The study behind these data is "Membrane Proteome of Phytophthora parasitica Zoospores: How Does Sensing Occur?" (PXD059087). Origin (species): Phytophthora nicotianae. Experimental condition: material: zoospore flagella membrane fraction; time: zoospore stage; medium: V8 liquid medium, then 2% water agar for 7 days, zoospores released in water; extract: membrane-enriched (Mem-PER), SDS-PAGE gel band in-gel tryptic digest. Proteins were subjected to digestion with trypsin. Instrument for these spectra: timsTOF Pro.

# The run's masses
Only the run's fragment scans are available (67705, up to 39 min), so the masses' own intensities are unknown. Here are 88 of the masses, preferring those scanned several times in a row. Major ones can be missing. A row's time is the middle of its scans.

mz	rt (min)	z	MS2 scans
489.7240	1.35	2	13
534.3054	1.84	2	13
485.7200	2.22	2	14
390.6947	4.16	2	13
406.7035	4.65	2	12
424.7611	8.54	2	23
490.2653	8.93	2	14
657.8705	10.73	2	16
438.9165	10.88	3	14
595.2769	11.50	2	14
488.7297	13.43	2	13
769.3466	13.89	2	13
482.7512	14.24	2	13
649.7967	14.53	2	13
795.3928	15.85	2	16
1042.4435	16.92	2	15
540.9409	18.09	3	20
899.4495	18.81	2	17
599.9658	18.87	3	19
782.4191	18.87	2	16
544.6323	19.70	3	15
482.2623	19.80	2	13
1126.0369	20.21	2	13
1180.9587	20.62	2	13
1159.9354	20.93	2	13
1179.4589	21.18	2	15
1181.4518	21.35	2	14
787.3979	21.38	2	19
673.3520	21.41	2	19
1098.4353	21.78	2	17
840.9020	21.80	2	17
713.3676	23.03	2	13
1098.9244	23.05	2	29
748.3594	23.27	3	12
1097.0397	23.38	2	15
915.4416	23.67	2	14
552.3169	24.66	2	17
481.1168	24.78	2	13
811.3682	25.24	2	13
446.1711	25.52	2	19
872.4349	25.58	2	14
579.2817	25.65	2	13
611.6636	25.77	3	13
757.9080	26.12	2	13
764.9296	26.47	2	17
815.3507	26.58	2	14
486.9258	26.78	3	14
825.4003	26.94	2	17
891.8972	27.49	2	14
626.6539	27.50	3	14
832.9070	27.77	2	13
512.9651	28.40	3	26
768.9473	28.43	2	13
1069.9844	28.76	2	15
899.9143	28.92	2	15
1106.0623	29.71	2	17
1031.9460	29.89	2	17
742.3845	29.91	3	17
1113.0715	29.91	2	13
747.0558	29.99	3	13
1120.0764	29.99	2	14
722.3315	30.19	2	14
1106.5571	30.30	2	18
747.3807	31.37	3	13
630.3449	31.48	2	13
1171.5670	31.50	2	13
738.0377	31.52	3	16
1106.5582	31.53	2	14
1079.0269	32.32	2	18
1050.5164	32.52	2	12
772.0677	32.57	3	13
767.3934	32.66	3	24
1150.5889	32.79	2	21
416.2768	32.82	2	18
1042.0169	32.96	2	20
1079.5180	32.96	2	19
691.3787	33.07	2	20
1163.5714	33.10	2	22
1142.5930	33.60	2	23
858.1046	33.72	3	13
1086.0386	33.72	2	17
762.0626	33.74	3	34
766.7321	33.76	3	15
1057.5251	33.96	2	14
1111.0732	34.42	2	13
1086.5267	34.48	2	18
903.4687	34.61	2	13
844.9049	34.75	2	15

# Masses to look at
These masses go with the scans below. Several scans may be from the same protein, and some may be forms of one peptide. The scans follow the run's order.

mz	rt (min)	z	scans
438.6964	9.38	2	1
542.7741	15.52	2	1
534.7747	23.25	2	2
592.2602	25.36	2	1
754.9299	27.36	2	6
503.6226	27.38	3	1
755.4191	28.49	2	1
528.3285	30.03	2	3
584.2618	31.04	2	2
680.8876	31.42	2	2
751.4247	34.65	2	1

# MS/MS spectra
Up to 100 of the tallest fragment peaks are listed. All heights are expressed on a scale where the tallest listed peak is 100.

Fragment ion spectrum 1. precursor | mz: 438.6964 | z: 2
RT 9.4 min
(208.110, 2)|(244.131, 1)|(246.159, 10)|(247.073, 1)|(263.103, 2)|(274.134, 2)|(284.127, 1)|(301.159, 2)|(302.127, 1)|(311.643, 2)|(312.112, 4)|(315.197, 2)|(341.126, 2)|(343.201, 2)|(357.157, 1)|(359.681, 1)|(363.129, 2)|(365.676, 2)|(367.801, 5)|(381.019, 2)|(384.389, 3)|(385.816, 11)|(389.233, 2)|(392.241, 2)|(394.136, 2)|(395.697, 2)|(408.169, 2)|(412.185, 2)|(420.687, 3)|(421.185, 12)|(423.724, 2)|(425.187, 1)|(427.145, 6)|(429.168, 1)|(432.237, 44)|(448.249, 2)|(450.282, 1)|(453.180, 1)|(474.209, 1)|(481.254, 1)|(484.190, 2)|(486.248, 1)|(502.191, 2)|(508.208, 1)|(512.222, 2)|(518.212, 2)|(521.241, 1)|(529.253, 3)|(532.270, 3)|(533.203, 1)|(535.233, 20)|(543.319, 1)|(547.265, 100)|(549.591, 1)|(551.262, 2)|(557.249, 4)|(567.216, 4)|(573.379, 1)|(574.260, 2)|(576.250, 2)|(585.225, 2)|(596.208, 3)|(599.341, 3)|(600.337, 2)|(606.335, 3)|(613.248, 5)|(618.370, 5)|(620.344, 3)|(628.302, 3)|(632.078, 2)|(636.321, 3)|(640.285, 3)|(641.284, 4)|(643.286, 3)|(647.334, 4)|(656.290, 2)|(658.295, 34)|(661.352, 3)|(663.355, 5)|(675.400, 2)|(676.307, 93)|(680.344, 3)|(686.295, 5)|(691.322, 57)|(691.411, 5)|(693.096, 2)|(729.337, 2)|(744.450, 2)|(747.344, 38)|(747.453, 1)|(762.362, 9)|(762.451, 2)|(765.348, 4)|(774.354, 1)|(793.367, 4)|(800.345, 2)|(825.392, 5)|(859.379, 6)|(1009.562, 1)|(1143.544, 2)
Assigned peaks: 246.16 = y2 +AR; 432.24 = y3 +W; 547.27 = y4 +D; 274.13 = y4 2+; 676.31 = y5 +E; 747.34 = y6 +A; 529.25 = y4-H2O; 658.30 = y5-H2O; 729.34 = y6-H2O; 427.15 = b4-H2O; 502.19 = internal AEDW
Proposed peptides:
  EAEDWAR (confidence 99%)
From: small monomeric GTPase (L914_04947, W2NR92)

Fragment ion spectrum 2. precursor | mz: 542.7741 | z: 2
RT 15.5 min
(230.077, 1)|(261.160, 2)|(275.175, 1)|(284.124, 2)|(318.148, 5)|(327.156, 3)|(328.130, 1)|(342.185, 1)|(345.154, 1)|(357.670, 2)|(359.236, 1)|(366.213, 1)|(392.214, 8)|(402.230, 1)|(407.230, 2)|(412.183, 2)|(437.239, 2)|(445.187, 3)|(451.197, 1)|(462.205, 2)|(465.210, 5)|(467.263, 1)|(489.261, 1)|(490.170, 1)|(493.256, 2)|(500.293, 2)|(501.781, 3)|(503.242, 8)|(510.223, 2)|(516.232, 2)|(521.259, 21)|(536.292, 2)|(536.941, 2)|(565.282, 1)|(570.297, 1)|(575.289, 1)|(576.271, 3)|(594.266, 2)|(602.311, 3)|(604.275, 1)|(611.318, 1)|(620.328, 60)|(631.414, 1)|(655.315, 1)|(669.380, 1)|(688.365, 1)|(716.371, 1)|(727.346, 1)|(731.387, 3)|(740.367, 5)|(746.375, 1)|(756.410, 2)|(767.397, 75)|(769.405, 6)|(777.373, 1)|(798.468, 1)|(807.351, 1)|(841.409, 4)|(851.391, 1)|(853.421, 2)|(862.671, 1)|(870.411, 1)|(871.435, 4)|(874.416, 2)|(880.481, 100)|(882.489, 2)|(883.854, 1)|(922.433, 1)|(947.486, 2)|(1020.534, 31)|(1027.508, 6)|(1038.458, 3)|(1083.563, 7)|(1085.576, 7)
Assigned peaks: 392.21 = y4; 521.26 = y5 +E; 620.33 = y6 +V; 767.40 = y7 +F; 880.48 = y8 +L; 1027.51 = y9 +M[Oxidation]; 318.15 = b3 +GM[Oxidation]L; 465.21 = b4 +F; 503.24 = y5-H2O; 602.31 = y6-H2O; 261.16 = internal LF
Proposed peptides:
  GM[Oxidation]LFVESSAK (confidence 99%)
From: small monomeric GTPase (L914_04947, W2NR92)

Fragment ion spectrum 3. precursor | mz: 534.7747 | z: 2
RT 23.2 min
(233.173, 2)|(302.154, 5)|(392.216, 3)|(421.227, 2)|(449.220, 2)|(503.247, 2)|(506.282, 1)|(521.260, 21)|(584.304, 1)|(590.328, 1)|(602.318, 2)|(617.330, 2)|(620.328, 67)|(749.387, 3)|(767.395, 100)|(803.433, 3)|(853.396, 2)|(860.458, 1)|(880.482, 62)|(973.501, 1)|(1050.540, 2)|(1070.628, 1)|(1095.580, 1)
Against scan 2, this peptide measures about 16.00 Da lighter. Recurring here: that scan's y4, y5, y6, y7 and y8. Moved by the same mass: that scan's b3 to 302.15, b4 to 449.22.
Assigned peaks: 392.22 = y4; 521.26 = y5 +E; 620.33 = y6 +V; 767.40 = y7 +F; 880.48 = y8 +L; 302.15 = b3 +GML; 449.22 = b4 +F; 503.25 = y5-H2O; 602.32 = y6-H2O; 749.39 = y7-H2O; 421.23 = a4
Proposed peptides:
  GMLFVESSAK (confidence 99%)
From: small monomeric GTPase (L914_04947, W2NR92)

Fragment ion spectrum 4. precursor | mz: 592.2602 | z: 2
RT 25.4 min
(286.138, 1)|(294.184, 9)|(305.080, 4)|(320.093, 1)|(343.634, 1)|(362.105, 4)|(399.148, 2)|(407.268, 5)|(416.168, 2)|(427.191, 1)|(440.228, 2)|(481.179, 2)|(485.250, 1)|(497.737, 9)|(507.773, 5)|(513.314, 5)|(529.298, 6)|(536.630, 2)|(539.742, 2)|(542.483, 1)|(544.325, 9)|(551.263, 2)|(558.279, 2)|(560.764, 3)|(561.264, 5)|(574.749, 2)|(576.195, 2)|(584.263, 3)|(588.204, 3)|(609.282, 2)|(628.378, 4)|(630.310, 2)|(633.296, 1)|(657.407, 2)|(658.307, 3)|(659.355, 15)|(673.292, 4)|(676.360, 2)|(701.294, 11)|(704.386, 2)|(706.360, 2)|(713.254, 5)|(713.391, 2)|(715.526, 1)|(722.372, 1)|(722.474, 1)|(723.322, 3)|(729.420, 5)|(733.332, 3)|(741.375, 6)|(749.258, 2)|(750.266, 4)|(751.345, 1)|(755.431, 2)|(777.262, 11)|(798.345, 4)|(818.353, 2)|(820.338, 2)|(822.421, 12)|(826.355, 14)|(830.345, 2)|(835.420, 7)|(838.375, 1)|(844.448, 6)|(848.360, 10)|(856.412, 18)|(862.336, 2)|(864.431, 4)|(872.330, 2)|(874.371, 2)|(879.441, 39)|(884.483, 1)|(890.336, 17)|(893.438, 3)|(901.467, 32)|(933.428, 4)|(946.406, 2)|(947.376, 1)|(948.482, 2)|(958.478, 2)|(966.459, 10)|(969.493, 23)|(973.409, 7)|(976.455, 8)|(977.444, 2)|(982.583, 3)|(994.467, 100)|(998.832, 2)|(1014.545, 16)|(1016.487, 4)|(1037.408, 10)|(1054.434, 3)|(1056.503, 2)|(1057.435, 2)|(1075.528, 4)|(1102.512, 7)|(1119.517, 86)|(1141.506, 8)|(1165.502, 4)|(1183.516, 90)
Assigned peaks: 294.18 = y2 +FK; 407.27 = y3 +L; 544.33 = y4 +H; 659.36 = y5 +D; 822.42 = y6 +Y; 879.44 = y7 +G; 440.23 = y7 2+; 994.47 = y8 +D; 497.74 = y8 2+; 305.08 = b2 +[Acetyl]-M[Oxidation]D; 362.11 = b3 +G; 777.26 = b6 +YDH; 890.34 = b7 +L; 1037.41 = b8 +F; 976.46 = y8-H2O; 977.44 = y8-NH3; 576.20 = b5-CH4SO; 713.25 = b6-CH4SO; 872.33 = b7-H2O; 973.41 = b8-CH4SO; 749.26 = a6; 1183.52 = prec
Proposed peptides:
  [Acetyl]-M[Oxidation]DGYDHLFK (confidence 99%)
From: small monomeric GTPase (L914_04947, W2NR92)

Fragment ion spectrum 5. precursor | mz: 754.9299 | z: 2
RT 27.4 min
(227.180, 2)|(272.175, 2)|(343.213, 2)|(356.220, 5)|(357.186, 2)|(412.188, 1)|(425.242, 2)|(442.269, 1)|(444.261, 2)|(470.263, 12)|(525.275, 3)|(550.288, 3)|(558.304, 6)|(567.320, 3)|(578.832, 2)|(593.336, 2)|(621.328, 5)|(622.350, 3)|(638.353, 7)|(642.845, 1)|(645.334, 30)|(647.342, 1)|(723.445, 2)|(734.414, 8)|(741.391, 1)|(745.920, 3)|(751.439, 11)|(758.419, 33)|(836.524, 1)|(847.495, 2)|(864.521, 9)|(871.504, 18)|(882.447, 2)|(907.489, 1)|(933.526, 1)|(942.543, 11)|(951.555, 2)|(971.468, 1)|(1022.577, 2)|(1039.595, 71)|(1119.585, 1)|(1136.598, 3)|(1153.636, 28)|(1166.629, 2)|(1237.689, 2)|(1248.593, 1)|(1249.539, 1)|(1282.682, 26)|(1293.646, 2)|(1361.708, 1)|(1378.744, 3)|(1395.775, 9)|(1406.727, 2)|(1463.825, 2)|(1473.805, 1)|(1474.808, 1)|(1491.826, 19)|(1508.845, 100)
Assigned peaks: 272.18 = y2 +PR; 343.21 = y3 +A; 444.26 = y4 +T; 558.30 = y5 +N; 645.33 = y6 +S; 758.42 = y7 +L; 871.50 = y8 +L; 942.54 = y9 +A; 1039.60 = y10 +P; 1153.64 = y11 +N; 1282.68 = y12 +E; 1395.78 = y13 +L; 227.18 = b2 +IL; 356.22 = b3 +E; 470.26 = b4 +N; 567.32 = b5 +P; 638.35 = b6 +A; 751.44 = b7 +L; 864.52 = b8 +L; 951.56 = b9 +S; 1237.69 = b12 +NTA; 741.39 = y7-NH3; 1022.58 = y10-NH3; 1136.60 = y11-NH3; 1378.74 = y13-NH3; 550.29 = b5-NH3; 621.33 = b6-NH3; 734.41 = b7-NH3; 847.50 = b8-NH3; 442.27 = a4; 723.45 = a7; 836.52 = a8; 745.92 = prec-H2O 2+; 1508.85 = prec; 412.19 = internal ENPA
Proposed peptides:
  ILENPALLSNTAPR (confidence 99%)
From: small monomeric GTPase (L914_04947, W2NR92)

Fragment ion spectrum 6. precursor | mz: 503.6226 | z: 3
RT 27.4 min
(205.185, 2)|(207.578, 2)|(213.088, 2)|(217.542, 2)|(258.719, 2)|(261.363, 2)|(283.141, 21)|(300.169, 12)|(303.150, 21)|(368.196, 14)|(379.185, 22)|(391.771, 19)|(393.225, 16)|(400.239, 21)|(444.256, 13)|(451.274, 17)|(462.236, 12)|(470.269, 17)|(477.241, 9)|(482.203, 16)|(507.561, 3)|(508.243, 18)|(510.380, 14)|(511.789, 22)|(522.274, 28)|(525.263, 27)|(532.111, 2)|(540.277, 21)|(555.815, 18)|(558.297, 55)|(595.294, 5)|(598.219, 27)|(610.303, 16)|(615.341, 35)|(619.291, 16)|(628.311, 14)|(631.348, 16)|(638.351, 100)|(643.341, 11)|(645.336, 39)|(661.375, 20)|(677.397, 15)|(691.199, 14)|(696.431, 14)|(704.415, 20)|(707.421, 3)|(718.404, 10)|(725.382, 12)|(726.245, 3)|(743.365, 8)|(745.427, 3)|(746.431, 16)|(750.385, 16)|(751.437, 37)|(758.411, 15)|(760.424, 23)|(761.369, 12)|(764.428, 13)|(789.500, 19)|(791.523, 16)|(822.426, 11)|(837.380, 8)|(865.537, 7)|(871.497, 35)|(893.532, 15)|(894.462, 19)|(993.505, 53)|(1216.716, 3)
The same neutral mass as scan 5, at another charge and at about the same time. Recurring here: scan 5's b4, b6, b7, y4, y5, y6, y7 and y8.
Assigned peaks: 444.26 = y4; 558.30 = y5 +N; 645.34 = y6 +S; 758.41 = y7 +L; 871.50 = y8 +L; 470.27 = b4; 638.35 = b6 +PA; 751.44 = b7 +L; 628.31 = y6-NH3; 511.79 = y10-NH3 2+; 283.14 = internal NPA
Proposed peptides:
  ILENPALLSNTAPR (confidence 90%)
From: small monomeric GTPase (L914_04947, W2NR92)

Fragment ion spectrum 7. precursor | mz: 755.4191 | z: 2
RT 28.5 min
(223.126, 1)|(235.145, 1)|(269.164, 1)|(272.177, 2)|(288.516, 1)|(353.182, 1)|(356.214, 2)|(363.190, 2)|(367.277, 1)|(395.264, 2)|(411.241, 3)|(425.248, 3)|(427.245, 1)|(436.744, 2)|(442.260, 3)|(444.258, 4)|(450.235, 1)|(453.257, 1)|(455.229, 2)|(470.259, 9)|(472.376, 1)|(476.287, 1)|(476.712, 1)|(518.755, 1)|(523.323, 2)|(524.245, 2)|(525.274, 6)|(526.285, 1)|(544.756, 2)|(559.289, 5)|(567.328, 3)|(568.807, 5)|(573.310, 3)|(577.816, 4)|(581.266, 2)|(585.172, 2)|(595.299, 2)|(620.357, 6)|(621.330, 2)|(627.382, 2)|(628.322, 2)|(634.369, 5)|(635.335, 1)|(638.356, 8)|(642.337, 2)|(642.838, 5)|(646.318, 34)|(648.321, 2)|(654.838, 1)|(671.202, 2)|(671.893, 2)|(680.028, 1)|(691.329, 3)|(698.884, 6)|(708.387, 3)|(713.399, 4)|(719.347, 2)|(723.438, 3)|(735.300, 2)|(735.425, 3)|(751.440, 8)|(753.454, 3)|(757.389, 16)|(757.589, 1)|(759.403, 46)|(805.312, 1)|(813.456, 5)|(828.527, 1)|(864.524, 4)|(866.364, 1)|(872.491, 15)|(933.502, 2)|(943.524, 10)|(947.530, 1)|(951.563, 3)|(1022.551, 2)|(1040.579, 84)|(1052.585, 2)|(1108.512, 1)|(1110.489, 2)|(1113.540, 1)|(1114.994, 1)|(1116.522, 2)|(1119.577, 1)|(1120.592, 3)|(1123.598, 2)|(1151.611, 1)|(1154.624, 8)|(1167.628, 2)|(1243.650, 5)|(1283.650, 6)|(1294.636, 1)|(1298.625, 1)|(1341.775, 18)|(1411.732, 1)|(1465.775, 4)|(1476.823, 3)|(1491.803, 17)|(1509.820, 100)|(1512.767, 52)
Against scan 6, this peptide measures about 0.98 Da heavier. Recurring here: that scan's b4, b6, b7 and y4. Moved by the same mass: scan 6's y6 to 646.32, y7 to 759.40, y8 to 872.49.
Assigned peaks: 272.18 = y2 +PR; 444.26 = y4 +TA; 559.29 = y5 +N[Deamidated]; 646.32 = y6 +S; 759.40 = y7 +L; 872.49 = y8 +L; 436.74 = y8 2+; 943.52 = y9 +A; 1040.58 = y10 +P; 1154.62 = y11 +N; 577.82 = y11 2+; 1283.65 = y12 +E; 642.34 = y12 2+; 698.88 = y13 2+ +L; 356.21 = b3 +ILE; 470.26 = b4 +N; 638.36 = b6 +PA; 751.44 = b7 +L; 864.52 = b8 +L; 951.56 = b9 +S; 1167.63 = b11 +N[Deamidated]T; 568.81 = y11-H2O 2+; 621.33 = b6-NH3
Proposed peptides:
  ILENPALLSN[Deamidated]TAPR (confidence 99%)
From: small monomeric GTPase (L914_04947, W2NR92)

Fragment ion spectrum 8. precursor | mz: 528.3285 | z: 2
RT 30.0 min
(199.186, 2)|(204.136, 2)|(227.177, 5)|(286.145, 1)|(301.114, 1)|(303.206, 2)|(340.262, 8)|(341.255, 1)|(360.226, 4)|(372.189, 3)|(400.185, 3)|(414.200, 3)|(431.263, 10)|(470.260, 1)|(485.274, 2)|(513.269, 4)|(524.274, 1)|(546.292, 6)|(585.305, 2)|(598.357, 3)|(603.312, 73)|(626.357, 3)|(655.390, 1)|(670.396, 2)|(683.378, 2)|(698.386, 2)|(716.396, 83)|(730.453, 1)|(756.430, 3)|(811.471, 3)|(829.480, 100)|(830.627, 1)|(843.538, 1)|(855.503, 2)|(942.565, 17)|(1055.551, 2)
Assigned peaks: 204.14 = y2 +GK; 303.21 = y3 +V; 360.23 = y4 +G; 431.26 = y5 +A; 546.29 = y6 +D; 603.31 = y7 +G; 716.40 = y8 +I; 829.48 = y9 +L; 942.57 = y10 +L; 227.18 = b2 +LL; 340.26 = b3 +L; 585.31 = y7-H2O; 698.39 = y8-H2O; 811.47 = y9-H2O; 301.11 = internal GDAG
Proposed peptides:
  LLLIGDAGVGK (confidence 99%)
From: small monomeric GTPase (L914_04947, W2NR92)

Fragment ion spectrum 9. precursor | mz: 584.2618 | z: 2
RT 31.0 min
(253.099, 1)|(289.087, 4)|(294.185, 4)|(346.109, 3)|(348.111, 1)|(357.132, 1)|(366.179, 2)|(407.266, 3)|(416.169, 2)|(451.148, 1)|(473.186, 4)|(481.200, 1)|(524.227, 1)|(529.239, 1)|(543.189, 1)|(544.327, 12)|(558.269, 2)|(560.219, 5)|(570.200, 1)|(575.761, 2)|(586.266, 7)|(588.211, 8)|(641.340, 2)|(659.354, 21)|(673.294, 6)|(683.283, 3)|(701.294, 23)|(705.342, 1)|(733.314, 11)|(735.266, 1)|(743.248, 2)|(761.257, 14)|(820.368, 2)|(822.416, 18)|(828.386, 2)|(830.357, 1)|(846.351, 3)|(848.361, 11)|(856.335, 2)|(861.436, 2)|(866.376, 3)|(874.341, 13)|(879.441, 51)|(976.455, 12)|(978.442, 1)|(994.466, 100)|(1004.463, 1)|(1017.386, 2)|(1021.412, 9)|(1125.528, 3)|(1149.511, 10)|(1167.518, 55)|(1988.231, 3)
Relative to scan 4, this peptide measures about 16.00 Da lighter. Recurring here: scan 4's y2, y3, y4, y5, y6, y7 and y8. Moved by the same mass: scan 4's b2 to 289.09, b3 to 346.11, b6 to 761.26, b7 to 874.34, b8 to 1021.41.
Assigned peaks: 294.19 = y2 +FK; 407.27 = y3 +L; 544.33 = y4 +H; 659.35 = y5 +D; 822.42 = y6 +Y; 879.44 = y7 +G; 994.47 = y8 +D; 289.09 = b2 +[Acetyl]-MD; 346.11 = b3 +G; 761.26 = b6 +YDH; 874.34 = b7 +L; 1021.41 = b8 +F; 641.34 = y5-H2O; 861.44 = y7-H2O; 976.46 = y8-H2O; 743.25 = b6-H2O; 856.34 = b7-H2O; 846.35 = a7; 1167.52 = prec; 366.18 = internal DHL; 451.15 = internal DGYD; 529.24 = internal YDHL
Proposed peptides:
  [Acetyl]-MDGYDHLFK (confidence 99%)
From: small monomeric GTPase (L914_04947, W2NR92)

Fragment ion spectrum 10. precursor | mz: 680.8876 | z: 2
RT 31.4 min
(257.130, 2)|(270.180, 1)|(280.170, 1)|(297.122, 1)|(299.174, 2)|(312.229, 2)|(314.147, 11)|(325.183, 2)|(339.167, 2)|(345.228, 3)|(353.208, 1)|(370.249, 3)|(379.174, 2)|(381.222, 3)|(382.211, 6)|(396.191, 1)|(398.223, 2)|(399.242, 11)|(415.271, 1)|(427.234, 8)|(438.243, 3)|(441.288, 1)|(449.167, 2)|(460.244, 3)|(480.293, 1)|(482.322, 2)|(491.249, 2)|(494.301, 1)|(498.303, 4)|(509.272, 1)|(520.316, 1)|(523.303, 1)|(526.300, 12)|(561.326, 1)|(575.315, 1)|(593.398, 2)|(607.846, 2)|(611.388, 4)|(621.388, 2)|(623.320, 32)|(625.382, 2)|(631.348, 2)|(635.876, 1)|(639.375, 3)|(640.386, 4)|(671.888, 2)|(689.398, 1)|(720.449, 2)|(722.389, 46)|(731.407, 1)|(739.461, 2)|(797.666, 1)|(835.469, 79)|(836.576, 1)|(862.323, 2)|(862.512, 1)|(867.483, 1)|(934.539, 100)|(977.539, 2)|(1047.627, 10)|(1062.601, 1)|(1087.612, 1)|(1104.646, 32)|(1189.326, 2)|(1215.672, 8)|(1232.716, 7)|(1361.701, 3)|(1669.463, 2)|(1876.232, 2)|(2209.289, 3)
Assigned peaks: 345.23 = y3 +VAR; 460.24 = y4 +D; 623.32 = y5 +Y; 722.39 = y6 +V; 835.47 = y7 +L; 934.54 = y8 +V; 1047.63 = y9 +I; 1104.65 = y10 +G; 1232.72 = y11 +Q; 314.15 = b4; 427.23 = b5 +I; 526.30 = b6 +V; 639.38 = b7 +L; 1087.61 = y10-NH3; 1215.67 = y11-NH3; 607.85 = y11-H2O 2+; 297.12 = b4-NH3; 509.27 = b6-NH3; 720.45 = b8-H2O; 498.30 = a6; 611.39 = a7; 671.89 = prec-H2O 2+; 270.18 = internal GIV; 299.17 = internal QGI; 312.23 = internal VLV; 491.25 = internal LVYD
Proposed peptides:
  GAQGIVLVYDVAR (confidence 99%)
From: small monomeric GTPase (L914_04947, W2NR92)

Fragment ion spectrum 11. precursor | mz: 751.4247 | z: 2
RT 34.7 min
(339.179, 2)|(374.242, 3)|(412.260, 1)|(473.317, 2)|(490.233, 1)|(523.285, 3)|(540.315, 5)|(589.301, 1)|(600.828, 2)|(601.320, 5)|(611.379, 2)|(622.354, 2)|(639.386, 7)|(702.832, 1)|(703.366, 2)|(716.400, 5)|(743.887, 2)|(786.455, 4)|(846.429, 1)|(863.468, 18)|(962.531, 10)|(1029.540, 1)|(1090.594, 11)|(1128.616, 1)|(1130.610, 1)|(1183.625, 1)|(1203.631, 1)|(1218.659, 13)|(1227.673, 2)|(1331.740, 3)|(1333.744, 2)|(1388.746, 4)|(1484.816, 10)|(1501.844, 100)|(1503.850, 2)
Assigned peaks: 374.24 = y3 +VQK; 473.32 = y4 +V; 716.40 = y6 +NE; 863.47 = y7 +F; 962.53 = y8 +V; 1090.59 = y9 +Q; 1218.66 = y10 +Q; 1331.74 = y11 +I; 1388.75 = y12 +G; 412.26 = b4; 540.32 = b5 +Q; 639.39 = b6 +V; 786.46 = b7 +F; 1029.54 = b9 +NE; 1128.62 = b10 +V; 1227.67 = b11 +V; 846.43 = y7-NH3; 600.83 = y10-H2O 2+; 601.32 = y10-NH3 2+; 523.29 = b5-NH3; 622.35 = b6-NH3; 1501.84 = prec; 490.23 = internal VFNE
Proposed peptides:
  IGIQQVFNEVVQK (confidence 99%)
From: small monomeric GTPase (L914_04947, W2NR92)

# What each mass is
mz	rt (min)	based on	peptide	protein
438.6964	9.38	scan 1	EAEDWAR	small monomeric GTPase (W2NR92)
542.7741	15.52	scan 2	GM[Oxidation]LFVESSAK	small monomeric GTPase (W2NR92)
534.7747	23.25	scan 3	GMLFVESSAK	small monomeric GTPase (W2NR92)
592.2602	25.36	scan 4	[Acetyl]-M[Oxidation]DGYDHLFK	small monomeric GTPase (W2NR92)
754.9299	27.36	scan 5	ILENPALLSNTAPR	small monomeric GTPase (W2NR92)
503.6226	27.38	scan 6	ILENPALLSNTAPR	small monomeric GTPase (W2NR92)
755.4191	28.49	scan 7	ILENPALLSN[Deamidated]TAPR	small monomeric GTPase (W2NR92)
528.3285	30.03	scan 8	LLLIGDAGVGK	small monomeric GTPase (W2NR92)
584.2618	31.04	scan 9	[Acetyl]-MDGYDHLFK	small monomeric GTPase (W2NR92)
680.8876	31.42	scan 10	GAQGIVLVYDVAR	small monomeric GTPase (W2NR92)
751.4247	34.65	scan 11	IGIQQVFNEVVQK	small monomeric GTPase (W2NR92)

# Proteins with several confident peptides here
- Scans 1, 2, 3, 4, 5, 6, 7, 8, 9, 10 and 11: 7 peptides of small monomeric GTPase (L914_04947, W2NR92). These scans cover residues 22-41, 100-112, 156-162, 165-174 and 177-203 of its 223 residues.